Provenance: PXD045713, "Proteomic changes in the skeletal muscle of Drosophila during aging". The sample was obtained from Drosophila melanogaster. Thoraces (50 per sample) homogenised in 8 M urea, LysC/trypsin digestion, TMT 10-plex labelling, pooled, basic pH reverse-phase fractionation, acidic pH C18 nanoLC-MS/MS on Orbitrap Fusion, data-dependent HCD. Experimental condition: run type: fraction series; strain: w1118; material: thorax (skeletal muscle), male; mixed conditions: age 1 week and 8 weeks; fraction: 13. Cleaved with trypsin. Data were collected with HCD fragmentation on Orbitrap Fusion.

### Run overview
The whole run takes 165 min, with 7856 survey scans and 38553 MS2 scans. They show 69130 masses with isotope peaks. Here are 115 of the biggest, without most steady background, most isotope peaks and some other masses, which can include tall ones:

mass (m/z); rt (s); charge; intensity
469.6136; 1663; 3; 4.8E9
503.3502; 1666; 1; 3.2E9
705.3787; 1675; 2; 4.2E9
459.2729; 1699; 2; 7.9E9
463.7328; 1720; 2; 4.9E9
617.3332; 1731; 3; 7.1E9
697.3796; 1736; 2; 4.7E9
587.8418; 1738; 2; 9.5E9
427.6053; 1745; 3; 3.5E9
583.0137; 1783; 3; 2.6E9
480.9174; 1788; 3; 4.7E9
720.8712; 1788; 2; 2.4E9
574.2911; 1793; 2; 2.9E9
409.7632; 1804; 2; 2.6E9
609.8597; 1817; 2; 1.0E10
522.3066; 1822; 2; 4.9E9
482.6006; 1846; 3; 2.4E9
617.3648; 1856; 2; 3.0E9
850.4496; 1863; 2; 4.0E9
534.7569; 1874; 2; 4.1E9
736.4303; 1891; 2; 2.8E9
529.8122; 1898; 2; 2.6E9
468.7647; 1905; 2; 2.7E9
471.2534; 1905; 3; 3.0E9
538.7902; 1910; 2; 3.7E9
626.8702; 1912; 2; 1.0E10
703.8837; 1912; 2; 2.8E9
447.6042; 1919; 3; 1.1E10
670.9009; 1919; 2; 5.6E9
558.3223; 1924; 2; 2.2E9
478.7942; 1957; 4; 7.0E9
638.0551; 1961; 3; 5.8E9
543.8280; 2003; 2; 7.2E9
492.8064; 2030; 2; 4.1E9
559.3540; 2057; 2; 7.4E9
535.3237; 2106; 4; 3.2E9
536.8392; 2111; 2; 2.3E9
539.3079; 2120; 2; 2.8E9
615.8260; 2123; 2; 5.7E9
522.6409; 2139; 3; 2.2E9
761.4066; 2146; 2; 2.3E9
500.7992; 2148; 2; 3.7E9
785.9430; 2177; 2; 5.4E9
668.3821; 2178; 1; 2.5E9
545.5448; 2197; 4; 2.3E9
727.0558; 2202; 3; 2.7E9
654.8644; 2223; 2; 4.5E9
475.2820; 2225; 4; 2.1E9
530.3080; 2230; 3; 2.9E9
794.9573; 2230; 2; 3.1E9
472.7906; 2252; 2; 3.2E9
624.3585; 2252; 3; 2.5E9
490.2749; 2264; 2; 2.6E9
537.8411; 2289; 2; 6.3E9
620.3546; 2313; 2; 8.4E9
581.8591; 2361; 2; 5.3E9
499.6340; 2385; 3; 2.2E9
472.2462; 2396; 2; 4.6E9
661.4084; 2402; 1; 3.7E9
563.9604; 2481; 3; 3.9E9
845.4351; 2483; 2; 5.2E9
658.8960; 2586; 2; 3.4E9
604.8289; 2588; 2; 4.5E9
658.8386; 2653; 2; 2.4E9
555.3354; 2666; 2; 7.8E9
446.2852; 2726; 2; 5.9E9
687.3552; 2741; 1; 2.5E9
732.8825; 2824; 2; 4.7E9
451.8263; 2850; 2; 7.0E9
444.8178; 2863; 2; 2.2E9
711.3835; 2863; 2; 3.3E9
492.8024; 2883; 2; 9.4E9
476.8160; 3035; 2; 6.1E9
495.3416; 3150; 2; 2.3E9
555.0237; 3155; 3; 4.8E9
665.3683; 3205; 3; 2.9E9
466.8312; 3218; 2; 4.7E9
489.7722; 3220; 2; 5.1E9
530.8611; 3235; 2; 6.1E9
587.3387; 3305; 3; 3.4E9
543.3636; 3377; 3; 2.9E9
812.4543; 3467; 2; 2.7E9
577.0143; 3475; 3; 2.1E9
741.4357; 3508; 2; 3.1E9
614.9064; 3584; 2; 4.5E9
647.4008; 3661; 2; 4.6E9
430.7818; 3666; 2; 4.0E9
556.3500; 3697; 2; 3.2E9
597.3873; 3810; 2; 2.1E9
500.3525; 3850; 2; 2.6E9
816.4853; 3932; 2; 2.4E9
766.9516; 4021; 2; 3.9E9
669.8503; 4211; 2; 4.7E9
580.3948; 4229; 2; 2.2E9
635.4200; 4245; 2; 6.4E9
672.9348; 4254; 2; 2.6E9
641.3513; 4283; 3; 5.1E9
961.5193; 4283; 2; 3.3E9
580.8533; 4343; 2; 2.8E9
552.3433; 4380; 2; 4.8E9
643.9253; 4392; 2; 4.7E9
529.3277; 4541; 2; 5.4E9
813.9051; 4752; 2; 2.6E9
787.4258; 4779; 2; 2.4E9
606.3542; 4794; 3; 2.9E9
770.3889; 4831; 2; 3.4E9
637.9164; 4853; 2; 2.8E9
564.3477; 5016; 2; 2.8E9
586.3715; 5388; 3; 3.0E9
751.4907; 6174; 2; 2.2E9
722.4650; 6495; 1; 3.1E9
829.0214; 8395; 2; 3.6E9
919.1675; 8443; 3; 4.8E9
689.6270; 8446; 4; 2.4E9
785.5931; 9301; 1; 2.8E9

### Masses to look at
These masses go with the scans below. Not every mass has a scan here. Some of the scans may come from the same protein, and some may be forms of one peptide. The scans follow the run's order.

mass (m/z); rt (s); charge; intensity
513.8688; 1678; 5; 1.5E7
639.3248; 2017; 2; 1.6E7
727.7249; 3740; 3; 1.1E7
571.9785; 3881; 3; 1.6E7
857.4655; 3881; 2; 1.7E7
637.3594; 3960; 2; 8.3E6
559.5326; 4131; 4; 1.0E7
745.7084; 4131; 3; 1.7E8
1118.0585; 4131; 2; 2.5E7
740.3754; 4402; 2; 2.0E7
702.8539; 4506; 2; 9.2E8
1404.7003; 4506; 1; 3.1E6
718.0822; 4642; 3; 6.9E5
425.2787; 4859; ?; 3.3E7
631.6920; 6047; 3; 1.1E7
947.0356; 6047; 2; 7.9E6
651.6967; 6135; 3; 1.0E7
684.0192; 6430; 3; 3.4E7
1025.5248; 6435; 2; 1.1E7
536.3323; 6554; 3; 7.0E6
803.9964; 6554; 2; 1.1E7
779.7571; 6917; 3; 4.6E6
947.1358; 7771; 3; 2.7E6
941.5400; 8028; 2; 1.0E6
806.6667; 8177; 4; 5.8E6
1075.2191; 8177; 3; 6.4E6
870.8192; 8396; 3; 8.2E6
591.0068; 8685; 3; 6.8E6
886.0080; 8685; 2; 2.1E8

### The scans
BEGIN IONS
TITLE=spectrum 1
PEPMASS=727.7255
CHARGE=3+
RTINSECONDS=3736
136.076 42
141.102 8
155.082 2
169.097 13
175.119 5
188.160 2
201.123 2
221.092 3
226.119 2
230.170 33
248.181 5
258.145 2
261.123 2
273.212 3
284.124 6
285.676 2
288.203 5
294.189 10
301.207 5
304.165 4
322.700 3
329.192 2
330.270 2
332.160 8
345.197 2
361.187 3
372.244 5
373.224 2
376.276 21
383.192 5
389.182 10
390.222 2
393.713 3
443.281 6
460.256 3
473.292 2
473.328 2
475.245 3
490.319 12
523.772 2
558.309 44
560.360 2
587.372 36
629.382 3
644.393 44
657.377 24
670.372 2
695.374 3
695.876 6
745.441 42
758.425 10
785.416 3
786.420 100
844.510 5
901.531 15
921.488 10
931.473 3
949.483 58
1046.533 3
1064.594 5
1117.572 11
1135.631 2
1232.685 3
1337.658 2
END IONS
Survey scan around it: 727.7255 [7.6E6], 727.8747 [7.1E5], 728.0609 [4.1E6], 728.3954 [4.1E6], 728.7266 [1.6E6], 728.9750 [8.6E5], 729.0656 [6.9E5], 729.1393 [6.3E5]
Ions assigned: {"376.276": "y1 +K[+229.1629]", "490.319": "y2 +N", "587.372": "y3 +P", "294.189": "y3++", "644.393": "y4 +G", "322.700": "y4++", "745.441": "y5 +T", "373.224": "y5++", "844.510": "y6 +V", "901.531": "y7 +G", "1064.594": "y8 +Y", "1135.631": "y9 +A", "1232.685": "y10 +P", "301.207": "b1 +[+229.1629]-A", "372.244": "b2 +A", "443.281": "b3 +A", "558.309": "b4 +D", "657.377": "b5 +V", "786.420": "b6 +E", "949.483": "b7 +Y", "1046.533": "b8 +P", "1117.572": "b9 +A", "1337.658": "b11 +YG", "473.292": "y2-NH3", "285.676": "y3-NH3++", "931.473": "b7-H2O", "273.212": "a1", "629.382": "a5", "758.425": "a6", "921.488": "a7", "141.102": "internal PA-CO", "155.082": "internal GP", "169.097": "internal PA", "201.123": "internal VT", "221.092": "internal YG", "258.145": "internal GVT", "261.123": "internal YP", "332.160": "internal YPA", "389.182": "internal PAYG", "136.076": "Y immonium", "230.170": "whole tag"}
Peptide: [+229.1629]-AAADVEYPAYGVTGPNK[+229.1629]
Conf.: 0.99
Also possible: none found
Protein: LD34489p (CG30420, Q7K3E0)

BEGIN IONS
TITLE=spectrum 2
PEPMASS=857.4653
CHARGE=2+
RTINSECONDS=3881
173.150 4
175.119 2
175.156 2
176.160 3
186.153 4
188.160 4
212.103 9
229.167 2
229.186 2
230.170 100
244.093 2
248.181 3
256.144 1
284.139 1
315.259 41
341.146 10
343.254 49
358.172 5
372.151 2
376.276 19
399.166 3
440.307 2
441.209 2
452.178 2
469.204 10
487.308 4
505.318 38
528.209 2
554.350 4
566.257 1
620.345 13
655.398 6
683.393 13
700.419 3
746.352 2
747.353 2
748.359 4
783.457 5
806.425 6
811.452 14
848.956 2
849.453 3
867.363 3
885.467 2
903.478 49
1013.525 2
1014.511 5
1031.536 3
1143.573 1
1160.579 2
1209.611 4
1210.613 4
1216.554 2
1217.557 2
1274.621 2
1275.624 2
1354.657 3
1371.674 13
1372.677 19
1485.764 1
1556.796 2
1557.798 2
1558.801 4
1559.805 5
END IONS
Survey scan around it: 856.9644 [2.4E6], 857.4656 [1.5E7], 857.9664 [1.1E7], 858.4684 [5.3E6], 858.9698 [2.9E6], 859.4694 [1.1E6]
Ions assigned: {"376.276": "y1 +K[+229.1629]", "505.318": "y2 +E", "620.345": "y3 +D", "806.425": "y4 +W", "903.478": "y5 +P", "1031.536": "y6 +Q", "1160.579": "y7 +E", "1274.621": "y8 +N", "1371.674": "y9 +P", "343.254": "b1 +[+229.1629]-L", "440.307": "b2 +P", "554.350": "b3 +N", "683.393": "b4 +E", "811.452": "b5 +Q", "1209.611": "b8 +PWD", "487.308": "y2-H2O", "885.467": "y5-H2O", "1013.525": "y6-H2O", "1014.511": "y6-NH3", "1354.657": "y9-NH3", "315.259": "a1", "655.398": "a4", "783.457": "a5", "848.956": "p-NH3++", "212.103": "internal PN", "244.093": "internal NE", "256.144": "internal PW-CO", "284.139": "internal PW", "341.146": "internal PNE", "372.151": "internal NEQ", "399.166": "internal PWD", "469.204": "internal PNEQ", "528.209": "internal PWDE", "566.257": "internal PNEQP", "230.170": "whole tag", "849.453": "p-NH3++ 13C", "1210.613": "b8 13C", "1275.624": "y8 13C", "1372.677": "y9 13C"}
Peptide: [+229.1629]-LPNEQPWDEK[+229.1629]
Conf.: 0.99
Also possible: none found
Protein: Large ribosomal subunit protein uL18m (mRpL18, Q9XY36)

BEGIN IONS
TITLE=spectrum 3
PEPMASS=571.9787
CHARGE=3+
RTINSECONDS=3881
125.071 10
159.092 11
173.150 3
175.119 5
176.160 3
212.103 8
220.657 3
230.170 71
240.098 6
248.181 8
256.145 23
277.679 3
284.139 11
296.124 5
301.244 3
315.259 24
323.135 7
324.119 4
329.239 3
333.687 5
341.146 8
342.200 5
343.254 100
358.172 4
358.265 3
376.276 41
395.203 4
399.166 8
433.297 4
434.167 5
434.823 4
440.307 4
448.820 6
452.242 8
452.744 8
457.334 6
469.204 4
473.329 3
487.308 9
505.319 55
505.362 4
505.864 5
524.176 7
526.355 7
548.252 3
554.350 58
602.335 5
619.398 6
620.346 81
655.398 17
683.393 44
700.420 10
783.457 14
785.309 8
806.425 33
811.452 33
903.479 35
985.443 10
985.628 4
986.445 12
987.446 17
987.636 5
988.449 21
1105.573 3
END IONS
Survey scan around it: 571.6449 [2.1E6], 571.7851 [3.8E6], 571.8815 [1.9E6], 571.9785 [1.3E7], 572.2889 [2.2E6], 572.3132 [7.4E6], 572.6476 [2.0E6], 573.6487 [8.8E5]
Same neutral mass as scan 2, in a different charge state and at about the same time. Shared peaks include that scan's b3, b4, b5, y1, y2, y3, y4 and y5.
Ions assigned: {"376.276": "y1 +K[+229.1629]", "505.319": "y2 +E", "620.346": "y3 +D", "806.425": "y4 +W", "903.479": "y5 +P", "452.242": "y5++", "343.254": "b1 +[+229.1629]-L", "440.307": "b2 +P", "554.350": "b3 +N", "683.393": "b4 +E", "811.452": "b5 +Q", "358.265": "y1-H2O", "487.308": "y2-H2O", "602.335": "y3-H2O", "395.203": "y4-NH3++", "315.259": "a1", "526.355": "a3", "655.398": "a4", "783.457": "a5", "212.103": "internal PN", "256.145": "internal PW-CO", "284.139": "internal PW", "323.135": "internal PNE-H2O", "341.146": "internal PNE", "399.166": "internal PWD", "469.204": "internal PNEQ", "159.092": "W immonium", "230.170": "whole tag", "452.744": "y5++ 13C"}
Peptide: [+229.1629]-LPNEQPWDEK[+229.1629]
Conf.: 0.99
Also possible: none found
Protein: Large ribosomal subunit protein uL18m (mRpL18, Q9XY36)

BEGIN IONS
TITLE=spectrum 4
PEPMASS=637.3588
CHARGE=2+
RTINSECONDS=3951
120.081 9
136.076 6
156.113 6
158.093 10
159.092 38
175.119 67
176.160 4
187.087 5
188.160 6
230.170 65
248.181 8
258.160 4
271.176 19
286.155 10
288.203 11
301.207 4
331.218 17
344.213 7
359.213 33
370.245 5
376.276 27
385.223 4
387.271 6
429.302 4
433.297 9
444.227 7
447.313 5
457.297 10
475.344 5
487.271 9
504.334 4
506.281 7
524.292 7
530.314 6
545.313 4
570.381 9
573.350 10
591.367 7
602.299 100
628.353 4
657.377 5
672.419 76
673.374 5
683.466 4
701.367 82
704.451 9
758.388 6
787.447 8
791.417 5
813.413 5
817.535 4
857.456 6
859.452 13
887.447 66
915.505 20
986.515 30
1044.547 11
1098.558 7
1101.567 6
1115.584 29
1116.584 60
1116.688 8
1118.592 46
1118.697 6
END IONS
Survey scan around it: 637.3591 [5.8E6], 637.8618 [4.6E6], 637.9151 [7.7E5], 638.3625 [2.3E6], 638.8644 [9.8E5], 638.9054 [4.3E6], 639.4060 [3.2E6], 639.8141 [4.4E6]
Ions assigned: {"175.119": "y1 +R", "288.203": "y2 +L", "387.271": "y3 +V", "573.350": "y4 +W", "672.419": "y5 +V", "787.447": "y6 +D", "915.505": "y7 +Q", "359.213": "b1 +[+229.1629]-E", "487.271": "b2 +Q", "602.299": "b3 +D", "701.367": "b4 +V", "887.447": "b5 +W", "986.515": "b6 +V", "158.093": "y1-NH3", "271.176": "y2-NH3", "370.245": "y3-NH3", "385.223": "y6-H2O++", "331.218": "a1", "673.374": "a4", "859.452": "a5", "628.353": "p-H2O++", "258.160": "internal VW-CO", "286.155": "internal VW", "159.092": "W immonium", "230.170": "whole tag"}
Peptide: [+229.1629]-EQDVWVLR
Conf.: 0.99
Also possible: none found
Protein: RH19136p (CG9645, Q8SY93)

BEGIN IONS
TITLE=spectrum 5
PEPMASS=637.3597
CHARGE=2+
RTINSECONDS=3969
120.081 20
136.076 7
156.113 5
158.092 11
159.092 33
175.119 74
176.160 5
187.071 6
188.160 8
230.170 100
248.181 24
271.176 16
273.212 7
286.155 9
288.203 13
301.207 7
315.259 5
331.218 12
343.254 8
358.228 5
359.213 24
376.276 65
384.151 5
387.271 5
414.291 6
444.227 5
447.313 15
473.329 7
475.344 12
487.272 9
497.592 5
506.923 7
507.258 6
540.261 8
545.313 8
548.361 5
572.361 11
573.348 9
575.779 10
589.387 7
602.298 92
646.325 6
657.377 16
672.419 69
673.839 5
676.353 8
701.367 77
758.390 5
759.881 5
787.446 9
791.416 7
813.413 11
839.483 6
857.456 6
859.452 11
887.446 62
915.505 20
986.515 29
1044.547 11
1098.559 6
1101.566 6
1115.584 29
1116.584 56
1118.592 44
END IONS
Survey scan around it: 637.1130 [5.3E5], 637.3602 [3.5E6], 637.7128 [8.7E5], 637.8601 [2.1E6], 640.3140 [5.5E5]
Same precursor as scan 4 and at about the same time. The peaks in common include scan 4's b6, y1, y2, y3, y4, y5, y6 and y7.
Ions assigned: {"175.119": "y1 +R", "288.203": "y2 +L", "387.271": "y3 +V", "573.348": "y4 +W", "672.419": "y5 +V", "787.446": "y6 +D", "915.505": "y7 +Q", "359.213": "b1 +[+229.1629]-E", "487.272": "b2 +Q", "602.298": "b3 +D", "701.367": "b4 +V", "887.446": "b5 +W", "986.515": "b6 +V", "158.092": "y1-NH3", "271.176": "y2-NH3", "331.218": "a1", "859.452": "a5", "286.155": "internal VW", "159.092": "W immonium", "230.170": "whole tag"}
Peptide: [+229.1629]-EQDVWVLR
Conf.: 0.99
Also possible: none found
Protein: RH19136p (CG9645, Q8SY93)

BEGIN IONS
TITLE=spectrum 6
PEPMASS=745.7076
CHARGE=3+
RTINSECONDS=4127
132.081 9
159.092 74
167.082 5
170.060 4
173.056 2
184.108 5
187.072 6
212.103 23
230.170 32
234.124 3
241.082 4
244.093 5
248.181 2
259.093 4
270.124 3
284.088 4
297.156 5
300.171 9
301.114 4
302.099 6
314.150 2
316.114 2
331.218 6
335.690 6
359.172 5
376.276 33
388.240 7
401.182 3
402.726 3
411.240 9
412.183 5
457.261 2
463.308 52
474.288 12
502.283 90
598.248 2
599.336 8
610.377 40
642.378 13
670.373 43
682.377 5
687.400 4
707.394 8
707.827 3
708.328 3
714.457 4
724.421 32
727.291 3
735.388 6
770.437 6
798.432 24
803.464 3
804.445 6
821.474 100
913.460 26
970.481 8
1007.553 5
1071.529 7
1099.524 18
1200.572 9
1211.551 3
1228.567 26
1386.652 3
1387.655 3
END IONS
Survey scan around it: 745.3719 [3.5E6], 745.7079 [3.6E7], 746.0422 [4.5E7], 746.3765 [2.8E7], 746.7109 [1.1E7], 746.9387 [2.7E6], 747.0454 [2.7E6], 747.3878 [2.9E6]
Ions assigned: {"376.276": "y1 +K[+229.1629]", "463.308": "y2 +S", "610.377": "y3 +F", "724.421": "y4 +N", "821.474": "y5 +P", "411.240": "y5++", "1007.553": "y6 +W", "331.218": "b1 +[+229.1629]-T", "388.240": "b2 +G", "502.283": "b3 +N", "599.336": "b4 +P", "670.373": "b5 +A", "798.432": "b6 +Q", "913.460": "b7 +D", "970.481": "b8 +G", "1099.524": "b9 +E", "1228.567": "b10 +E", "707.394": "y4-NH3", "803.464": "y5-H2O", "804.445": "y5-NH3", "402.726": "y5-NH3++", "1211.551": "b10-NH3", "474.288": "a3", "642.378": "a5", "770.437": "a6", "1071.529": "a9", "1200.572": "a10", "173.056": "internal DG", "184.108": "internal NP-CO", "187.072": "internal GE", "212.103": "internal NP", "241.082": "internal EE-H2O", "244.093": "internal QD", "259.093": "internal EE", "284.088": "internal DGE-H2O", "297.156": "internal PAQ", "301.114": "internal QDG", "302.099": "internal DGE", "316.114": "internal GEE", "359.172": "internal PNF", "412.183": "internal PAQD", "598.248": "internal PAQDGE", "159.092": "W immonium", "230.170": "whole tag"}
Peptide: [+229.1629]-TGNPAQDGEEWPNFSK[+229.1629]
Conf.: 0.99
Also possible: none found
Protein: Acetylcholinesterase (Ace, P07140)

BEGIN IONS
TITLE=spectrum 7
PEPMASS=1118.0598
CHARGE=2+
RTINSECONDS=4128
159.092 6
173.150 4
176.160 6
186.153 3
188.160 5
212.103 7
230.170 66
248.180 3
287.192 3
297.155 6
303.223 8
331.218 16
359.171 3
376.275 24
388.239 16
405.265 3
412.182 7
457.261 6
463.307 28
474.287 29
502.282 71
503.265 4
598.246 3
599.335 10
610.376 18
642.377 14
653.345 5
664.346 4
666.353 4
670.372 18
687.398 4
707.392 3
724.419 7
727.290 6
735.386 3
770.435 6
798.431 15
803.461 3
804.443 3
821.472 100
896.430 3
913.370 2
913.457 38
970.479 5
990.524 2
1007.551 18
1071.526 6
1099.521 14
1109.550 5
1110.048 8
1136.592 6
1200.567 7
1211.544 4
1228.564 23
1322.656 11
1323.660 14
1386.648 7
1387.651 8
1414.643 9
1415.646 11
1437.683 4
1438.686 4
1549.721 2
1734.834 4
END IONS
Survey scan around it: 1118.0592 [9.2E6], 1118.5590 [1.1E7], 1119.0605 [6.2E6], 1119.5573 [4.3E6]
The same neutral mass as scan 6, in a different charge state and at about the same time. Recurring here: that scan's b9, b10, y1, y2, y3, y4, y5 and y6.
Ions assigned: {"376.275": "y1 +K[+229.1629]", "463.307": "y2 +S", "610.376": "y3 +F", "724.419": "y4 +N", "821.472": "y5 +P", "1007.551": "y6 +W", "1136.592": "y7 +E", "1322.656": "y9 +GE", "1437.683": "y10 +D", "331.218": "b1 +[+229.1629]-T", "388.239": "b2 +G", "502.282": "b3 +N", "599.335": "b4 +P", "670.372": "b5 +A", "798.431": "b6 +Q", "913.457": "b7 +D", "970.479": "b8 +G", "1099.521": "b9 +E", "1228.564": "b10 +E", "1414.643": "b11 +W", "707.392": "y4-NH3", "803.461": "y5-H2O", "804.443": "y5-NH3", "990.524": "y6-NH3", "653.345": "b5-NH3", "896.430": "b7-NH3", "1211.544": "b10-NH3", "303.223": "a1", "474.287": "a3", "642.377": "a5", "770.435": "a6", "1071.526": "a9", "1200.567": "a10", "1386.648": "a11", "1109.550": "p-NH3++", "212.103": "internal NP", "297.155": "internal PAQ", "359.171": "internal PNF", "412.182": "internal PAQD", "598.246": "internal PAQDGE", "159.092": "W immonium", "230.170": "whole tag", "1110.048": "p-NH3++ 13C", "1323.660": "y9 13C", "1387.651": "a11 13C", "1415.646": "b11 13C", "1438.686": "y10 13C"}
Peptide: [+229.1629]-TGNPAQDGEEWPNFSK[+229.1629]
Conf.: 0.99
Also possible: none found
Protein: Acetylcholinesterase (Ace, P07140)

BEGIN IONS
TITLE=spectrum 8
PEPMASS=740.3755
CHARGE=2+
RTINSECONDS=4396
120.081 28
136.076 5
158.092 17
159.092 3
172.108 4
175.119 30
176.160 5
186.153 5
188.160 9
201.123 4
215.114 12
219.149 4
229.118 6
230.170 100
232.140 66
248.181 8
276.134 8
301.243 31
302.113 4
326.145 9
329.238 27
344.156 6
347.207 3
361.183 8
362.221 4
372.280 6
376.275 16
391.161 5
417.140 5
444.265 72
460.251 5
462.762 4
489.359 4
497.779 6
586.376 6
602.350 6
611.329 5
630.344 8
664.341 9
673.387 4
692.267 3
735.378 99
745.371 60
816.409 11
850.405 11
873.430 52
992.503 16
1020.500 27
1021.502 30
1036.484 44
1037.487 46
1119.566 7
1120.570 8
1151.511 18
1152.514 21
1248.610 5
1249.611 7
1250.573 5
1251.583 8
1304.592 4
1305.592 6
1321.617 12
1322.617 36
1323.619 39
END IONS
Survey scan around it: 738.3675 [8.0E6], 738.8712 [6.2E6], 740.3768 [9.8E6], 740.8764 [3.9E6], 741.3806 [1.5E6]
Ions assigned: {"175.119": "y1 +R", "232.140": "y2 +G", "361.183": "y3 +E", "460.251": "y4 +V", "664.341": "y6 +GF", "735.378": "y7 +A", "850.405": "y8 +D", "1036.484": "y9 +W", "1151.511": "y10 +D", "329.238": "b1 +[+229.1629]-V", "444.265": "b2 +D", "630.344": "b3 +W", "745.371": "b4 +D", "816.409": "b5 +A", "873.430": "b6 +G", "1020.500": "b7 +F", "1119.566": "b8 +V", "1248.610": "b9 +E", "158.092": "y1-NH3", "215.114": "y2-NH3", "344.156": "y3-NH3", "301.243": "a1", "602.350": "a3", "992.503": "a7", "201.123": "internal VE-CO", "229.118": "internal VE", "276.134": "internal AGF", "302.113": "internal DW", "391.161": "internal DAGF", "417.140": "internal DWD", "120.081": "F immonium", "159.092": "W immonium", "230.170": "whole tag", "1021.502": "b7 13C", "1037.487": "y9 13C", "1120.570": "b8 13C", "1152.514": "y10 13C"}
Peptide: [+229.1629]-VDWDAGFVEGR
Conf.: 0.99
Also possible: none found
Protein: Nuclear cap-binding protein subunit 2 (Cbp20, Q9V3L6)

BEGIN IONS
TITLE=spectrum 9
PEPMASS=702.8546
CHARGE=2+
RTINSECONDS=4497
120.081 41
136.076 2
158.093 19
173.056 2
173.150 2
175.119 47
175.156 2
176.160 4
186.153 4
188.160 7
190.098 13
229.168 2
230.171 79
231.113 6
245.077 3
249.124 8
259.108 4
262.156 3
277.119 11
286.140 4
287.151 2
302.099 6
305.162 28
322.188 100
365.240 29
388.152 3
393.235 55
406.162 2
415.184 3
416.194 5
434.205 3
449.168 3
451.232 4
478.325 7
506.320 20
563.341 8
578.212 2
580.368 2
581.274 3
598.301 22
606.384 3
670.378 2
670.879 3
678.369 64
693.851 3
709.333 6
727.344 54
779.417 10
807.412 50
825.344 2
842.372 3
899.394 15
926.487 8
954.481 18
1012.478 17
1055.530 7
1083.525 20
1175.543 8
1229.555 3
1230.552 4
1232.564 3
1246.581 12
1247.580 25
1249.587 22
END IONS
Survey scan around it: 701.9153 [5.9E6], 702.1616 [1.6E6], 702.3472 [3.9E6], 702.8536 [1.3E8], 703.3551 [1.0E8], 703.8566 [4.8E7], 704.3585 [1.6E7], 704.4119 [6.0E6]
Ions assigned: {"175.119": "y1 +R", "322.188": "y2 +F", "451.232": "y3 +E", "598.301": "y4 +F", "727.344": "y5 +E", "842.372": "y6 +D", "899.394": "y7 +G", "1012.478": "y8 +I", "393.235": "b1 +[+229.1629]-Y", "506.320": "b2 +I", "563.341": "b3 +G", "678.369": "b4 +D", "807.412": "b5 +E", "954.481": "b6 +F", "1083.525": "b7 +E", "158.093": "y1-NH3", "305.162": "y2-NH3", "434.205": "y3-NH3", "581.274": "y4-NH3", "709.333": "y5-H2O", "825.344": "y6-NH3", "365.240": "a1", "478.325": "a2", "779.417": "a5", "926.487": "a6", "1055.530": "a7", "693.851": "p-H2O++", "173.056": "internal GD", "245.077": "internal DE", "249.124": "internal EF-CO", "259.108": "internal EF-H2O", "277.119": "internal EF", "286.140": "internal IGD", "302.099": "internal GDE", "388.152": "internal EFE-H2O", "406.162": "internal EFE", "415.184": "internal IGDE", "449.168": "internal GDEF", "120.081": "F immonium", "136.076": "Y immonium", "230.171": "whole tag"}
Peptide: [+229.1629]-YIGDEFEFR
Conf.: 0.99
Also possible: none found
Protein: Regucalcin (regucalcin-RD, C6TP78)

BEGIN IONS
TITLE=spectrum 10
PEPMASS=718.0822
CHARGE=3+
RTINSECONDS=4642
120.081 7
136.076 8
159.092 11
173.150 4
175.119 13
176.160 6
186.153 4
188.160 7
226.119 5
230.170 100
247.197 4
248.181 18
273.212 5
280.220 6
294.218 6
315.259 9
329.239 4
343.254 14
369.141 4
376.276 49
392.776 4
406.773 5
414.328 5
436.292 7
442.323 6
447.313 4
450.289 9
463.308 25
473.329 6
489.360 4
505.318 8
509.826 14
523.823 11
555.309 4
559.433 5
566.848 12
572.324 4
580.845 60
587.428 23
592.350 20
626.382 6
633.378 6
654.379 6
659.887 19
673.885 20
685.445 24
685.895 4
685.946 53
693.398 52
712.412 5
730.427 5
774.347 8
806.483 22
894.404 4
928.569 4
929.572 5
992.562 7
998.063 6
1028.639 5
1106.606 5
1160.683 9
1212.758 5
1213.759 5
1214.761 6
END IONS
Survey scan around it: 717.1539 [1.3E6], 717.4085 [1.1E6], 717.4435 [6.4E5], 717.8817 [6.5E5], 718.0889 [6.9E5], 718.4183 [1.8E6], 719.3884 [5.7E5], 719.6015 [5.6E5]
Ions assigned: {"376.276": "y1 +K[+229.1629]", "463.308": "y2 +S", "592.350": "y3 +E", "693.398": "y4 +T", "806.483": "y5 +L", "992.562": "y6 +W", "1106.606": "y7 +N", "587.428": "b1 +[+229.1629]-K[+229.1629]", "294.218": "b1++", "406.773": "b3++ +PQ", "450.289": "b4++ +S", "523.823": "b5++ +F", "1160.683": "b6 +N", "580.845": "b6++", "673.885": "b7++ +W", "730.427": "b8++ +L", "1028.639": "b5-H2O", "559.433": "a1", "712.412": "p-NH3+++", "226.119": "internal PQ", "120.081": "F immonium", "159.092": "W immonium", "230.170": "whole tag"}
Peptide: [+229.1629]-K[+229.1629]PQSFNWLTESK[+229.1629]
Conf.: 0.99
Also possible: none found
Protein: 2-hydroxyacyl-CoA lyase (Hacl, Q7K3B7)

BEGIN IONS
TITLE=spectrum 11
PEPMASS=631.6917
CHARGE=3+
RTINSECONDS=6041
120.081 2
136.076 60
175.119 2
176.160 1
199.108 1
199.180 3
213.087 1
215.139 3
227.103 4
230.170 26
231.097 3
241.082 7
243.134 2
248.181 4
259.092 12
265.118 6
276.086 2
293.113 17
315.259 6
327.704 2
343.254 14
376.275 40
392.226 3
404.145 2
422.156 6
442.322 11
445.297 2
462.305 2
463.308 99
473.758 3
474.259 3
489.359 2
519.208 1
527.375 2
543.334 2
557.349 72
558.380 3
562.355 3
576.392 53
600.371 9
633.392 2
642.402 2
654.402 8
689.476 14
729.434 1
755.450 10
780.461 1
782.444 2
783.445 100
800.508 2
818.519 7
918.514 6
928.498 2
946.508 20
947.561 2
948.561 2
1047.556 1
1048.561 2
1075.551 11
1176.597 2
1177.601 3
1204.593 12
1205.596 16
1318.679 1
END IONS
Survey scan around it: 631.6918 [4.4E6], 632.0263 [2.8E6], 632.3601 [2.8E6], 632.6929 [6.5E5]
Ions assigned: {"376.275": "y1 +K[+229.1629]", "463.308": "y2 +S", "576.392": "y3 +L", "689.476": "y4 +L", "818.519": "y5 +E", "947.561": "y6 +E", "343.254": "b1 +[+229.1629]-I", "442.322": "b2 +V", "557.349": "b3 +D", "654.402": "b4 +P", "783.445": "b5 +E", "946.508": "b6 +Y", "1075.551": "b7 +E", "1204.593": "b8 +E", "445.297": "y2-H2O", "558.380": "y3-H2O", "800.508": "y5-H2O", "928.498": "b6-H2O", "315.259": "a1", "755.450": "a5", "918.514": "a6", "1047.556": "a7", "1176.597": "a8", "199.108": "internal PE-CO", "213.087": "internal DP", "215.139": "internal EL-CO", "227.103": "internal PE", "231.097": "internal EE-CO", "241.082": "internal EE-H2O", "243.134": "internal EL", "259.092": "internal EE", "265.118": "internal EY-CO", "293.113": "internal EY", "404.145": "internal EYE-H2O", "422.156": "internal EYE", "519.208": "internal PEYE", "136.076": "Y immonium", "230.170": "whole tag", "1048.561": "a7 13C", "1177.601": "a8 13C", "1205.596": "b8 13C"}
Peptide: [+229.1629]-IVDPEYEELLSK[+229.1629]
Conf.: 0.99
Also possible: none found
Protein: Serine/threonine-protein kinase mTor (mTor, Q9VK45)

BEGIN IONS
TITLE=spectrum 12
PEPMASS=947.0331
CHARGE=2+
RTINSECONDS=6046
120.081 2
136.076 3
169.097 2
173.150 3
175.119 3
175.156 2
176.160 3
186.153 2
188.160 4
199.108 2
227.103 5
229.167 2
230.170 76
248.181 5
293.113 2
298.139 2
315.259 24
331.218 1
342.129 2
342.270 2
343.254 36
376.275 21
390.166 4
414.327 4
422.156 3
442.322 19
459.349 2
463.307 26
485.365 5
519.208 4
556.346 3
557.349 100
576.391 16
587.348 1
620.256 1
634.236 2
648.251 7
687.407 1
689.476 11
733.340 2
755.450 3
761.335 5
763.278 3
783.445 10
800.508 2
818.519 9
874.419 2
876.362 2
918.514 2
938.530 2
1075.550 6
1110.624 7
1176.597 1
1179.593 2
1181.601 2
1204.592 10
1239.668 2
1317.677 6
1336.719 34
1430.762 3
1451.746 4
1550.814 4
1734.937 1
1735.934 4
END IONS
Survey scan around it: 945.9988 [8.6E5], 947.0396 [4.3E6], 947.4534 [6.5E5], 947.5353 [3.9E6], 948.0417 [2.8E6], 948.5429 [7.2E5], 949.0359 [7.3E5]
Same neutral mass as scan 11, in a different charge state and at about the same time. Shared peaks include that scan's b5, b7, b8, y1, y2, y3, y4 and y5.
Ions assigned: {"376.275": "y1 +K[+229.1629]", "463.307": "y2 +S", "576.391": "y3 +L", "689.476": "y4 +L", "818.519": "y5 +E", "1110.624": "y7 +YE", "1239.668": "y8 +E", "1336.719": "y9 +P", "1451.746": "y10 +D", "1550.814": "y11 +V", "343.254": "b1 +[+229.1629]-I", "442.322": "b2 +V", "557.349": "b3 +D", "783.445": "b5 +PE", "1075.550": "b7 +YE", "1204.592": "b8 +E", "1317.677": "b9 +L", "1430.762": "b10 +L", "800.508": "y5-H2O", "315.259": "a1", "414.327": "a2", "755.450": "a5", "1176.597": "a8", "199.108": "internal PE-CO", "227.103": "internal PE", "293.113": "internal EY", "342.129": "internal DPE", "390.166": "internal PEY", "422.156": "internal EYE", "519.208": "internal PEYE", "648.251": "internal PEYEE", "761.335": "internal PEYEEL", "136.076": "Y immonium", "230.170": "whole tag"}
Peptide: [+229.1629]-IVDPEYEELLSK[+229.1629]
Conf.: 0.99
Also possible: none found
Protein: Serine/threonine-protein kinase mTor (mTor, Q9VK45)

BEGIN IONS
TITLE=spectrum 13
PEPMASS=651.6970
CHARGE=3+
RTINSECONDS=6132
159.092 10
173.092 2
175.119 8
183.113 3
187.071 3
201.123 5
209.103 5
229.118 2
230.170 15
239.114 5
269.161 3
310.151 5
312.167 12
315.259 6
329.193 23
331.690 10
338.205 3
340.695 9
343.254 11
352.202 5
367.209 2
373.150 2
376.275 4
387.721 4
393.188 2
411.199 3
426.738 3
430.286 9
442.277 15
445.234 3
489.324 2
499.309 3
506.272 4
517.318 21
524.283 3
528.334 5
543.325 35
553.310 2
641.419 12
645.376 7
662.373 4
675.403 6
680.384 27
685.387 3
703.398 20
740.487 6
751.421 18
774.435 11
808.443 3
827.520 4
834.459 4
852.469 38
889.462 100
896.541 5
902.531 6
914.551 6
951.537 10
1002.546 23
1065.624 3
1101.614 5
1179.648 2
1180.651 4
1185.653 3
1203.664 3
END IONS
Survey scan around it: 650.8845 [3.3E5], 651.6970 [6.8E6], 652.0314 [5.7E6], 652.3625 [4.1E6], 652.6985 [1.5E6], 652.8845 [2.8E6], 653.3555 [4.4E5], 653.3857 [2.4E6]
Ions assigned: {"175.119": "y1 +R", "329.193": "y3 +PG", "442.277": "y4 +L", "543.325": "y5 +T", "680.384": "y6 +H", "340.695": "y6++", "751.421": "y7 +A", "852.469": "y8 +T", "426.738": "y8++", "951.537": "y9 +V", "1179.648": "y11 +DL", "343.254": "b1 +[+229.1629]-I", "430.286": "b2 +S", "517.318": "b3 +S", "703.398": "b4 +W", "774.435": "b5 +A", "889.462": "b6 +D", "1002.546": "b7 +L", "1101.614": "b8 +V", "312.167": "y3-NH3", "662.373": "y6-H2O", "331.690": "y6-H2O++", "367.209": "y7-H2O++", "834.459": "y8-H2O", "499.309": "b3-H2O", "685.387": "b4-H2O", "315.259": "a1", "489.324": "a3", "675.403": "a4", "173.092": "internal TA", "183.113": "internal VT-H2O", "187.071": "internal AD", "201.123": "internal VT", "209.103": "internal AH", "229.118": "internal DL", "239.114": "internal HT", "310.151": "internal TAH", "373.150": "internal WAD", "411.199": "internal TAHT", "159.092": "W immonium", "230.170": "whole tag"}
Peptide: [+229.1629]-ISSWADLVTAHTLPGR
Conf.: 0.99
Also possible: none found
Protein: Uridine 5'-monophosphate synthase (r-l, Q01637)

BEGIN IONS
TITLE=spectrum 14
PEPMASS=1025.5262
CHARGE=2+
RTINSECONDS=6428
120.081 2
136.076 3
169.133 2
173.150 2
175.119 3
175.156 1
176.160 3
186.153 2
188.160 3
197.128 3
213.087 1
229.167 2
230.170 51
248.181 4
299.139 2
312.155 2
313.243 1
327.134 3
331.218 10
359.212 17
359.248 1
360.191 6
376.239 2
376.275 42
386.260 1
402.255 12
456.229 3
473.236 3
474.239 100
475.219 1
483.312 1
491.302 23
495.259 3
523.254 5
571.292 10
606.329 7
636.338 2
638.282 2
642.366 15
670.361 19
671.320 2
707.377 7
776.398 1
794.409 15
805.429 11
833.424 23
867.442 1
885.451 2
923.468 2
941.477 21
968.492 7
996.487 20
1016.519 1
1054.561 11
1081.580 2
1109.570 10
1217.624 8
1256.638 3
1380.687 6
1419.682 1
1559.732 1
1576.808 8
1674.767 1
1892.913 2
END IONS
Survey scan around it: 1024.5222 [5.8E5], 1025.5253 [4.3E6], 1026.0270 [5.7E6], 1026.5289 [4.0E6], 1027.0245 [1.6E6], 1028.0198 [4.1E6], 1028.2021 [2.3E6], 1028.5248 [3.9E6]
Ions assigned: {"376.275": "y1 +K[+229.1629]", "491.302": "y2 +D", "606.329": "y3 +D", "707.377": "y4 +T", "794.409": "y5 +S", "941.477": "y6 +F", "1054.561": "y7 +I", "1217.624": "y8 +Y", "1380.687": "y9 +Y", "1576.808": "y11 +PV", "359.212": "b1 +[+229.1629]-E", "474.239": "b2 +D", "571.292": "b3 +P", "670.361": "b4 +V", "833.424": "b5 +Y", "996.487": "b6 +Y", "1109.570": "b7 +I", "1256.638": "b8 +F", "1559.732": "b11 +STD", "1674.767": "b12 +D", "359.248": "y1-NH3", "776.398": "y5-H2O", "923.468": "y6-H2O", "456.229": "b2-H2O", "331.218": "a1", "642.366": "a4", "805.429": "a5", "968.492": "a6", "1081.580": "a7", "1016.519": "p-H2O++", "169.133": "internal PV-CO", "197.128": "internal PV", "213.087": "internal DP", "299.139": "internal YY-CO", "312.155": "internal DPV", "327.134": "internal YY", "360.191": "internal PVY", "475.219": "internal DPVY", "523.254": "internal PVYY", "636.338": "internal PVYYI", "120.081": "F immonium", "136.076": "Y immonium", "230.170": "whole tag"}
Peptide: [+229.1629]-EDPVYYIFSTDDK[+229.1629]
Conf.: 0.99
Also possible: none found
Protein: Acetylcholinesterase (Ace, P07140)

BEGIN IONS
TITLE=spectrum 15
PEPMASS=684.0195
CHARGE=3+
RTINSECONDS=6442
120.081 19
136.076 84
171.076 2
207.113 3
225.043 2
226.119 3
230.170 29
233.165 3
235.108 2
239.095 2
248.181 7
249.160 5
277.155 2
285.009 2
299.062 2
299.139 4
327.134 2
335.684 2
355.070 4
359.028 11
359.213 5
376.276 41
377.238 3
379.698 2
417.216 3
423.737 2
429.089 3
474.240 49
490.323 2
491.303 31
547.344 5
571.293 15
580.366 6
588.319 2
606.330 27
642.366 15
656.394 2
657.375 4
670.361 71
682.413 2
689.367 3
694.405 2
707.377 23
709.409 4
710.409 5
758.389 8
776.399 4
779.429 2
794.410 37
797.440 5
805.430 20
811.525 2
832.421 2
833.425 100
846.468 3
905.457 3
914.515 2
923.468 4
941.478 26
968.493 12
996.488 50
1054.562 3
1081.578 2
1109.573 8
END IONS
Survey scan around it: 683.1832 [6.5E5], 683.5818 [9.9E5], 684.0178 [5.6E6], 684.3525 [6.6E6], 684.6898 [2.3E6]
Same neutral mass as scan 14, in a different charge state and at about the same time. Shared peaks include that scan's b7, y1, y2, y3, y4, y5, y6 and y7.
Ions assigned: {"376.276": "y1 +K[+229.1629]", "491.303": "y2 +D", "606.330": "y3 +D", "707.377": "y4 +T", "794.410": "y5 +S", "941.478": "y6 +F", "1054.562": "y7 +I", "359.213": "b1 +[+229.1629]-E", "474.240": "b2 +D", "571.293": "b3 +P", "670.361": "b4 +V", "833.425": "b5 +Y", "996.488": "b6 +Y", "1109.573": "b7 +I", "588.319": "y3-H2O", "689.367": "y4-H2O", "776.399": "y5-H2O", "923.468": "y6-H2O", "642.366": "a4", "805.430": "a5", "968.493": "a6", "1081.578": "a7", "207.113": "internal FS-CO", "235.108": "internal FS", "249.160": "internal YI-CO", "277.155": "internal YI", "299.139": "internal YY-CO", "327.134": "internal YY", "120.081": "F immonium", "136.076": "Y immonium", "230.170": "whole tag"}
Peptide: [+229.1629]-EDPVYYIFSTDDK[+229.1629]
Conf.: 0.99
Also possible: none found
Protein: Acetylcholinesterase (Ace, P07140)

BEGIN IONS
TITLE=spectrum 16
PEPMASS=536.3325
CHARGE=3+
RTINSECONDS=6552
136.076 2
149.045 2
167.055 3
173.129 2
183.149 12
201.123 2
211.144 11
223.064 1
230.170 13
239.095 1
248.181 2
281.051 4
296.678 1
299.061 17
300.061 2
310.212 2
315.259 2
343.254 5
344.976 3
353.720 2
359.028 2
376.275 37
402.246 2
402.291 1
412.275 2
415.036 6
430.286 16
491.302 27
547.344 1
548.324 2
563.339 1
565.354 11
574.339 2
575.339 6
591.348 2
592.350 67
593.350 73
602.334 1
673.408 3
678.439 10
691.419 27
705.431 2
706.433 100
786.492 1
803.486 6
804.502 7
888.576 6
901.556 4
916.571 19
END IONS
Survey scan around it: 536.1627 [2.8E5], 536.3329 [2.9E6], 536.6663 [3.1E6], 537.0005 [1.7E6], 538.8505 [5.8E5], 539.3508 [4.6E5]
Ions assigned: {"376.275": "y1 +K[+229.1629]", "491.302": "y2 +D", "592.350": "y3 +T", "296.678": "y3++", "691.419": "y4 +V", "804.502": "y5 +L", "901.556": "y6 +P", "343.254": "b1 +[+229.1629]-L", "430.286": "b2 +S", "593.350": "b3 +Y", "706.433": "b4 +L", "803.486": "b5 +P", "916.571": "b6 +L", "574.339": "y3-H2O", "673.408": "y4-H2O", "786.492": "y5-H2O", "412.275": "b2-H2O", "575.339": "b3-H2O", "315.259": "a1", "402.291": "a2", "565.354": "a3", "678.439": "a4", "888.576": "a6", "173.129": "internal VT-CO", "183.149": "internal LP-CO", "201.123": "internal VT", "211.144": "internal LP", "310.212": "internal PLV", "136.076": "Y immonium", "230.170": "whole tag"}
Peptide: [+229.1629]-LSYLPLVTDK[+229.1629]
Conf.: 0.99
Also possible: none found
Protein: Autophagy protein 5 (Atg5, Q9W3R7)

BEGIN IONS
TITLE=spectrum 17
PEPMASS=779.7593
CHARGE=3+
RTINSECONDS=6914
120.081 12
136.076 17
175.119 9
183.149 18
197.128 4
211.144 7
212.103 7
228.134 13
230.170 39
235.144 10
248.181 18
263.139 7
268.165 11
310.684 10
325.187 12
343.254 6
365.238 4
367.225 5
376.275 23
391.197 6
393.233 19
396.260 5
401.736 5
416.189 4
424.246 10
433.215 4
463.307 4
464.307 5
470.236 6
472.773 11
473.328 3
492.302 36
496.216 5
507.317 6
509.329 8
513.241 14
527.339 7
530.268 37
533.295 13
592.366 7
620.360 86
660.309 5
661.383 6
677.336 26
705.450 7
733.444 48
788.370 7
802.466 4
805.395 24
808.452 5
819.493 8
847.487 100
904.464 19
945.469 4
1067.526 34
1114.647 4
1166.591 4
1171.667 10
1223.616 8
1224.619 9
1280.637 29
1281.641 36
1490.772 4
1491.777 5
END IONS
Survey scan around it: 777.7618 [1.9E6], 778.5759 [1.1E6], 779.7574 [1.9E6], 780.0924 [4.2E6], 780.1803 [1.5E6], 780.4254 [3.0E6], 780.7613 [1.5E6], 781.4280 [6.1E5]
Ions assigned: {"175.119": "y1 +R", "433.215": "y4 +NSG", "530.268": "y5 +P", "677.336": "y6 +F", "805.395": "y7 +Q", "904.464": "y8 +V", "1067.526": "y9 +Y", "1166.591": "y10 +V", "1223.616": "y11 +G", "1280.637": "y12 +G", "1490.772": "y14 +PL", "393.233": "b1 +[+229.1629]-Y", "492.302": "b2 +V", "620.360": "b3 +Q", "733.444": "b4 +I", "847.487": "b5 +N", "1114.647": "b8 +PLG", "1171.667": "b9 +G", "416.189": "y4-NH3", "513.241": "y5-NH3", "660.309": "y6-NH3", "788.370": "y7-NH3", "365.238": "a1", "464.307": "a2", "592.366": "a3", "705.450": "a4", "819.493": "a5", "183.149": "internal PL-CO", "211.144": "internal PL", "212.103": "internal NP", "228.134": "internal VQ", "235.144": "internal VY-CO", "263.139": "internal VY", "268.165": "internal PLG", "325.187": "internal INP", "391.197": "internal YVQ", "120.081": "F immonium", "136.076": "Y immonium", "230.170": "whole tag", "1224.619": "y11 13C", "1281.641": "y12 13C", "1491.777": "y14 13C"}
Peptide: [+229.1629]-YVQINPLGGVYVQFPNSGR
Conf.: 0.99
Also possible: none found
Protein: Oxysterol-binding protein (Osbp, O18397)

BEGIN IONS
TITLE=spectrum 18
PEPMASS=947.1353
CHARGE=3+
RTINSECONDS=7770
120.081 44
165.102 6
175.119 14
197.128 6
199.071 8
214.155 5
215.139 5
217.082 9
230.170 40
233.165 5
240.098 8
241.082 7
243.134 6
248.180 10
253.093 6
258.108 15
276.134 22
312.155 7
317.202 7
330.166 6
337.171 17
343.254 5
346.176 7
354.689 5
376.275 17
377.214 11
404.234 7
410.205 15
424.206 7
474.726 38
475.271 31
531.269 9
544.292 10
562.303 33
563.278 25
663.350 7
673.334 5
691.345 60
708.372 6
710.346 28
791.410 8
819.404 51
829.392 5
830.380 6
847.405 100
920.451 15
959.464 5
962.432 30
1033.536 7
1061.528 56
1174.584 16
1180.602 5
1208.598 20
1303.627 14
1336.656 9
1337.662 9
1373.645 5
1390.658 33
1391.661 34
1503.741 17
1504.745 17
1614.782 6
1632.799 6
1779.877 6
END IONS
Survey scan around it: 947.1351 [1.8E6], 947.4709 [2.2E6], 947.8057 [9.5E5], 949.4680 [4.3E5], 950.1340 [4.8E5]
Ions assigned: {"175.119": "y1 +R", "377.214": "y3 +TT", "563.278": "y5 +GE", "710.346": "y6 +F", "847.405": "y7 +H", "424.206": "y7++", "962.432": "y8 +D", "1174.584": "y10 +IV", "1303.627": "y11 +E", "1390.658": "y12 +S", "1503.741": "y13 +L", "317.202": "b1 +[+229.1629]-S", "404.234": "b2 +S", "475.271": "b3 +A", "562.303": "b4 +S", "691.345": "b5 +E", "819.404": "b6 +Q", "1061.528": "b8 +EL", "1208.598": "b9 +F", "1336.656": "b10 +Q", "829.392": "y7-H2O", "830.380": "y7-NH3", "1614.782": "y14-NH3", "544.292": "b4-H2O", "673.334": "b5-H2O", "663.350": "a5", "791.410": "a6", "1033.536": "a8", "1180.602": "a9", "199.071": "internal SE-H2O", "215.139": "internal EL-CO", "217.082": "internal SE", "240.098": "internal EQ-H2O", "243.134": "internal EL", "253.093": "internal DH", "258.108": "internal EQ", "276.134": "internal FQ", "312.155": "internal LSE-H2O", "330.166": "internal LSE", "120.081": "F immonium", "230.170": "whole tag", "1337.662": "b10 13C", "1391.661": "y12 13C", "1504.745": "y13 13C"}
Peptide: [+229.1629]-SSASEQELFQLSEIVDHFGETTR
Conf.: 0.99
Also possible: none found
Protein: Vacuolar protein sorting-associated protein 54 (scat, Q9VLC0)

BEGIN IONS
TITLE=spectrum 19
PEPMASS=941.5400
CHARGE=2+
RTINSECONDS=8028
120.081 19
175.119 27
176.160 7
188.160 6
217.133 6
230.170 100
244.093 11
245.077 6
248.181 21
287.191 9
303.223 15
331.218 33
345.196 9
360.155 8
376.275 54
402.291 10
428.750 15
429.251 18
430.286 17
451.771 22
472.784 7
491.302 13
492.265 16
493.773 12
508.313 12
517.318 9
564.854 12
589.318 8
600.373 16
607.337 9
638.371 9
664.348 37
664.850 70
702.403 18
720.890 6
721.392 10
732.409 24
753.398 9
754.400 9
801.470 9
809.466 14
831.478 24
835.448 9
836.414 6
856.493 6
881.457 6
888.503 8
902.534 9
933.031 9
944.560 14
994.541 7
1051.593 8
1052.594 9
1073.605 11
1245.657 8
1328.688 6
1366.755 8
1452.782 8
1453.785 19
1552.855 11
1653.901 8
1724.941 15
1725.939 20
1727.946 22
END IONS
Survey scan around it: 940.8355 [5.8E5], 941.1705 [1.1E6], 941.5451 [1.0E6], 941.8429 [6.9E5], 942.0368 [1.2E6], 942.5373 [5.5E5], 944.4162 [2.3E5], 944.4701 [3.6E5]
Ions assigned: {"175.119": "y1 +R", "809.466": "y6", "1051.593": "y8 +IE", "1452.782": "y12", "331.218": "b1 +[+229.1629]-T", "430.286": "b2 +V", "517.318": "b3 +S", "732.409": "b5 +SQ", "831.478": "b6 +V", "944.560": "b7 +I", "1073.605": "b8 +E", "303.223": "a1", "402.291": "a2", "120.081": "F immonium", "230.170": "whole tag", "1052.594": "y8 13C"}
Peptide: [+229.1629]-TVSSQVIEQLFFVR
Conf.: 0.99
Also possible: none found
Protein: Steroid receptor seven-up, isoforms B/C (svp, P16375)

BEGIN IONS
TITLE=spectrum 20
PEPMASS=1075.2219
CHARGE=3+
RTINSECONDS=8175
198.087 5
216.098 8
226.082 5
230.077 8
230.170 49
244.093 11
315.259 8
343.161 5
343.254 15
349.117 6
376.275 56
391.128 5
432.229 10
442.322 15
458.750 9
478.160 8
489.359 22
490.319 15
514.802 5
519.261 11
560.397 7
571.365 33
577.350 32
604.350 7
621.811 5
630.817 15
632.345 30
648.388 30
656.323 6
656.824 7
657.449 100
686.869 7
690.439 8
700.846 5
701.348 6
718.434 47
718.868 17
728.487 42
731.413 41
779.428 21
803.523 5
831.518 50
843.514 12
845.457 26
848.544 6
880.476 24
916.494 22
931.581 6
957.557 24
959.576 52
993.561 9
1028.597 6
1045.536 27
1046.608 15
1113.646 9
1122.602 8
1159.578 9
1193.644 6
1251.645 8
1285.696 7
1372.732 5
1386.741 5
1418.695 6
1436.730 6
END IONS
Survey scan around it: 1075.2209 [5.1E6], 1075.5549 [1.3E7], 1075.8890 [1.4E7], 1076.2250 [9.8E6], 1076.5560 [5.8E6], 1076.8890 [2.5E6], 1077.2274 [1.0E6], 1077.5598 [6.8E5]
Ions assigned: {"376.275": "y1 +K[+229.1629]", "490.319": "y2 +N", "577.350": "y3 +S", "648.388": "y4 +A", "779.428": "y5 +M", "880.476": "y6 +T", "993.561": "y7 +L", "1122.602": "y8 +E", "1251.645": "y9 +E", "432.229": "b2 +[+229.1629]-SD", "519.261": "b3 +S", "632.345": "b4 +L", "731.413": "b5 +V", "845.457": "b6 +N", "916.494": "b7 +A", "1045.536": "b8 +E", "1159.578": "b9 +N", "1418.695": "b12 +TSA", "604.350": "a4", "343.161": "internal DNL", "230.170": "whole tag"}
Peptide: [+229.1629]-SDSLVNAENTSALVDNLEELTMASNK[+229.1629]
Conf.: 0.99
Also possible: none found
Protein: phosphatidate phosphatase (Lpin, Q8SXP0)
Another precursor seems to contribute: [+229.1629]-IVEFLQSM[+15.9949]NEISAMTGDGVNDAPALK[+229.1629], 3+, precursor 1075.56. Ions: b2 442.322, y2 489.359, y3 560.397, b3 571.365, y4 657.449, b4 718.434, y5 728.487, b5 831.518, y6 843.514, y7 957.557, b6 959.576, b7 1046.608, y9 1113.646, b8 1193.644, y11 1285.696, y12 1386.741, b10 1436.730

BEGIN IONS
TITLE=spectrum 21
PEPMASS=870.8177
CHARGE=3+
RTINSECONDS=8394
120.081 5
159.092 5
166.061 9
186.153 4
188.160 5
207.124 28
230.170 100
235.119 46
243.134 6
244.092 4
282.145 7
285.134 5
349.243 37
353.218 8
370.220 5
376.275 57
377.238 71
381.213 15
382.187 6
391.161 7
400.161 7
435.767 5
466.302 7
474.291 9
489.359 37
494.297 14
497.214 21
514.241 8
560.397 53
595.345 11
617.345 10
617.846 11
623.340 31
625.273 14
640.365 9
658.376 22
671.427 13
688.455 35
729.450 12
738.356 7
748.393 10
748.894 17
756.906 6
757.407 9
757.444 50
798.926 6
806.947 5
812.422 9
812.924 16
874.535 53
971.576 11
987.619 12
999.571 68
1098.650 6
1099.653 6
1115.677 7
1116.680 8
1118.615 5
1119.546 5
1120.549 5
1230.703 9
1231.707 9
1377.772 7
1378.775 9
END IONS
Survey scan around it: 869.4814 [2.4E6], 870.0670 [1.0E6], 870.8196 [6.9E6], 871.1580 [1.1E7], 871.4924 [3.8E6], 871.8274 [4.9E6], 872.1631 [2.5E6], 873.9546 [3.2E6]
Ions assigned: {"376.275": "y1 +K[+229.1629]", "489.359": "y2 +L", "560.397": "y3 +A", "688.455": "y4 +Q", "874.535": "y5 +W", "987.619": "y6 +I", "1115.677": "y7 +Q", "1230.703": "y8 +D", "1377.772": "y9 +F", "377.238": "b1 +[+229.1629]-F", "474.291": "b2 +P", "658.376": "b4 +PS", "757.444": "b5 +V", "999.571": "b7 +LE", "617.345": "b9++ +PH", "748.393": "b11++ +FD", "812.422": "b12++ +Q", "671.427": "y4-NH3", "1098.650": "y7-NH3", "640.365": "b4-H2O", "349.243": "a1", "729.450": "a5", "971.576": "a7", "207.124": "internal PH-CO", "235.119": "internal PH", "243.134": "internal LE", "244.092": "internal DQ", "282.145": "internal PPS", "285.134": "internal HF", "381.213": "internal PPSV", "382.187": "internal PHF", "391.161": "internal FDQ", "400.161": "internal HFD", "494.297": "internal PPSVL", "497.214": "internal PHFD", "623.340": "internal PPSVLE", "625.273": "internal PHFDQ", "738.356": "internal PHFDQI", "120.081": "F immonium", "159.092": "W immonium", "230.170": "whole tag", "617.846": "b9++ 13C", "748.894": "b11++ 13C", "812.924": "b12++ 13C", "1099.653": "y7-NH3 13C", "1116.680": "y7 13C", "1231.707": "y8 13C", "1378.775": "y9 13C"}
Peptide: [+229.1629]-FPPSVLEPHFDQIWQALK[+229.1629]
Conf.: 0.99
Also possible: none found
Protein: MMS19 nucleotide excision repair protein (Mms19, Q95U54)

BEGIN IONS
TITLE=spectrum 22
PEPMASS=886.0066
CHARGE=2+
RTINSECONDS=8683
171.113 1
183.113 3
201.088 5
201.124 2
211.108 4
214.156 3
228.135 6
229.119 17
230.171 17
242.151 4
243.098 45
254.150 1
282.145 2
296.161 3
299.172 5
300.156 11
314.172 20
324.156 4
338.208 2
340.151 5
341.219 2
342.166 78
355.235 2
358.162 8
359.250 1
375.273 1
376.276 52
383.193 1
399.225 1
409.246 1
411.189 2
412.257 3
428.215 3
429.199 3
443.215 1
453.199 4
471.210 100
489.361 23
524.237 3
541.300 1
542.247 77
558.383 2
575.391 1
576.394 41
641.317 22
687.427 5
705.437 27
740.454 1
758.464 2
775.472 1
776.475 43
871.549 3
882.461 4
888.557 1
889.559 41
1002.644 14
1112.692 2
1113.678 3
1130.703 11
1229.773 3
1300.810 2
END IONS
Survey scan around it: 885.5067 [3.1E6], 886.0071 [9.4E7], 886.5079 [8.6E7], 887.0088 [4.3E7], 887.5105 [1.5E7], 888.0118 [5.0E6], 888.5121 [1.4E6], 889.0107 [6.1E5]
Ions assigned: {"376.276": "y1 +K[+229.1629]", "489.361": "y2 +L", "576.394": "y3 +S", "705.437": "y4 +E", "776.475": "y5 +A", "889.559": "y6 +I", "1002.644": "y7 +I", "1130.703": "y8 +Q", "1229.773": "y9 +V", "1300.810": "y10 +A", "243.098": "b2 +[+42.0106]-AE", "342.166": "b3 +V", "471.210": "b4 +E", "542.247": "b5 +A", "641.317": "b6 +V", "882.461": "b8 +QI", "359.250": "y1-NH3", "558.383": "y3-H2O", "687.427": "y4-H2O", "758.464": "y5-H2O", "871.549": "y6-H2O", "1112.692": "y8-H2O", "1113.678": "y8-NH3", "324.156": "b3-H2O", "453.199": "b4-H2O", "524.237": "b5-H2O", "314.172": "a3", "443.215": "a4", "171.113": "internal AV", "183.113": "internal SL-H2O", "201.088": "internal EA", "201.124": "internal SL", "211.108": "internal EV-H2O", "214.156": "internal QI-CO", "228.135": "internal VQ", "229.119": "internal EV", "242.151": "internal QI", "282.145": "internal VEA-H2O", "299.172": "internal AVQ", "300.156": "internal VEA", "340.151": "internal EVE-H2O", "341.219": "internal VQI", "355.235": "internal QII", "358.162": "internal EVE", "399.225": "internal VEAV", "412.257": "internal AVQI", "428.215": "internal EAVQ", "429.199": "internal EVEA", "230.171": "whole tag"}
Peptide: [+42.0106]-AEVEAVQIIAESLK[+229.1629]
Conf.: 0.99
Also possible: none found
Protein: 2-hydroxyacyl-CoA lyase (Hacl, Q7K3B7)

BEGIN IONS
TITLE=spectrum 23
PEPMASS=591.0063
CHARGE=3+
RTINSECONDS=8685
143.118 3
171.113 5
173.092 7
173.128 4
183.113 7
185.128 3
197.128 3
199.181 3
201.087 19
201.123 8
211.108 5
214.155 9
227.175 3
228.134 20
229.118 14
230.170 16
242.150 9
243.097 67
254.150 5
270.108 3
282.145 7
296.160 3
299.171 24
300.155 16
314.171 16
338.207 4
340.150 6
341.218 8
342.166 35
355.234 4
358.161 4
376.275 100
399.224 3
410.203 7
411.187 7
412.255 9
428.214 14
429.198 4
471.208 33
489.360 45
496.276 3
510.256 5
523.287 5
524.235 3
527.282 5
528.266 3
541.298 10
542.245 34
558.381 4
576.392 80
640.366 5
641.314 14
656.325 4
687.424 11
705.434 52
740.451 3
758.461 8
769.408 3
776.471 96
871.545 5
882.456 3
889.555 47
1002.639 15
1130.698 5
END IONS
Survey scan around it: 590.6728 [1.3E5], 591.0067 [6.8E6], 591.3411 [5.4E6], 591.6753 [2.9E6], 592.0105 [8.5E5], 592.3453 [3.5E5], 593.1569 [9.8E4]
Same neutral mass as scan 22, at another charge and at about the same time. Shared peaks include scan 22's y1, y2, y3, y4, y5, y6, y7 and y8.
Ions assigned: {"376.275": "y1 +K[+229.1629]", "489.360": "y2 +L", "576.392": "y3 +S", "705.434": "y4 +E", "776.471": "y5 +A", "889.555": "y6 +I", "1002.639": "y7 +I", "1130.698": "y8 +Q", "243.097": "b2 +[+42.0106]-AE", "342.166": "b3 +V", "471.208": "b4 +E", "542.245": "b5 +A", "641.314": "b6 +V", "882.456": "b8 +QI", "558.381": "y3-H2O", "687.424": "y4-H2O", "758.461": "y5-H2O", "871.545": "y6-H2O", "524.235": "b5-H2O", "314.171": "a3", "143.118": "internal AV-CO", "171.113": "internal AV", "173.092": "internal EA-CO", "173.128": "internal SL-CO", "183.113": "internal SL-H2O", "185.128": "internal IA", "199.181": "internal II-CO", "201.087": "internal EA", "201.123": "internal SL", "211.108": "internal EV-H2O", "214.155": "internal QI-CO", "227.175": "internal II", "228.134": "internal VQ", "229.118": "internal EV", "242.150": "internal QI", "282.145": "internal VEA-H2O", "299.171": "internal AVQ", "300.155": "internal VEA", "340.150": "internal EVE-H2O", "341.218": "internal VQI", "355.234": "internal QII", "358.161": "internal EVE", "399.224": "internal VEAV", "412.255": "internal AVQI", "428.214": "internal EAVQ", "429.198": "internal EVEA", "230.170": "whole tag"}
Peptide: [+42.0106]-AEVEAVQIIAESLK[+229.1629]
Conf.: 0.99
Also possible: none found
Protein: 2-hydroxyacyl-CoA lyase (Hacl, Q7K3B7)

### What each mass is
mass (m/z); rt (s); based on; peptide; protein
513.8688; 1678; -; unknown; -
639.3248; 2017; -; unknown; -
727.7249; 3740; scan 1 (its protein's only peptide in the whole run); [+229.1629]-AAADVEYPAYGVTGPNK[+229.1629]; LD34489p (Q7K3E0) (rests on one peptide)
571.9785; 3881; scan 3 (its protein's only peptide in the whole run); [+229.1629]-LPNEQPWDEK[+229.1629]; mRpL18 (rests on one peptide)
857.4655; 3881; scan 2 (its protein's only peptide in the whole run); [+229.1629]-LPNEQPWDEK[+229.1629]; mRpL18 (rests on one peptide)
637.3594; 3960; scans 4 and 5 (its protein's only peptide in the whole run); [+229.1629]-EQDVWVLR; RH19136p (Q8SY93) (rests on one peptide)
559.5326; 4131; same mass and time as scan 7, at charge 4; [+229.1629]-TGNPAQDGEEWPNFSK[+229.1629]; Ace
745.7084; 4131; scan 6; [+229.1629]-TGNPAQDGEEWPNFSK[+229.1629]; Ace
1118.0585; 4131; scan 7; [+229.1629]-TGNPAQDGEEWPNFSK[+229.1629]; Ace
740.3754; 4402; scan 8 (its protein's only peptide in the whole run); [+229.1629]-VDWDAGFVEGR; Cbp20 (rests on one peptide)
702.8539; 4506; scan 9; [+229.1629]-YIGDEFEFR; regucalcin-RD
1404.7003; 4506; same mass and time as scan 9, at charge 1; [+229.1629]-YIGDEFEFR; regucalcin-RD
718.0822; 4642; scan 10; [+229.1629]-K[+229.1629]PQSFNWLTESK[+229.1629]; Hacl
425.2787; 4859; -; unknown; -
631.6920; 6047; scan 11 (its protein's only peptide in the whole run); [+229.1629]-IVDPEYEELLSK[+229.1629]; mTor (rests on one peptide)
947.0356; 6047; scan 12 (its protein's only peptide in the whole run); [+229.1629]-IVDPEYEELLSK[+229.1629]; mTor (rests on one peptide)
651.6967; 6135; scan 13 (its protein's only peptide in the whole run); [+229.1629]-ISSWADLVTAHTLPGR; r-l (rests on one peptide)
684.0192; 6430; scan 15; [+229.1629]-EDPVYYIFSTDDK[+229.1629]; Ace
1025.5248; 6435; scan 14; [+229.1629]-EDPVYYIFSTDDK[+229.1629]; Ace
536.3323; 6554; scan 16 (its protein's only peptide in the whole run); [+229.1629]-LSYLPLVTDK[+229.1629]; Atg5 (rests on one peptide)
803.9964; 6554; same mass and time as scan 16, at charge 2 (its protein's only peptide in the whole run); [+229.1629]-LSYLPLVTDK[+229.1629]; Atg5 (rests on one peptide)
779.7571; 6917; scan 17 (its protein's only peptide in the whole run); [+229.1629]-YVQINPLGGVYVQFPNSGR; Osbp (rests on one peptide)
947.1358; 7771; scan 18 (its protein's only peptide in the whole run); [+229.1629]-SSASEQELFQLSEIVDHFGETTR; scat (rests on one peptide)
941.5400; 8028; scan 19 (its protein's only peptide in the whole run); [+229.1629]-TVSSQVIEQLFFVR; svp (rests on one peptide)
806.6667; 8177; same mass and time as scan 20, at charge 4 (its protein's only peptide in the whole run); [+229.1629]-SDSLVNAENTSALVDNLEELTMASNK[+229.1629]; Lpin (rests on one peptide)
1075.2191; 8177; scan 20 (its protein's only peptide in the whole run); [+229.1629]-SDSLVNAENTSALVDNLEELTMASNK[+229.1629]; Lpin (rests on one peptide)
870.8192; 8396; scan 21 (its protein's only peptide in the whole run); [+229.1629]-FPPSVLEPHFDQIWQALK[+229.1629]; Mms19 (rests on one peptide)
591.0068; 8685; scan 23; [+42.0106]-AEVEAVQIIAESLK[+229.1629]; Hacl
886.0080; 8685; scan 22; [+42.0106]-AEVEAVQIIAESLK[+229.1629]; Hacl

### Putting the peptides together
- Scans 6, 7, 14 and 15: 2 peptides of Acetylcholinesterase (Ace, P07140). These scans cover residues 557-585 of its 649 residues.
- Scans 10, 22 and 23: 2 peptides of 2-hydroxyacyl-CoA lyase (Hacl, Q7K3B7). These scans cover residues 2-15 and 556-567 of its 568 residues.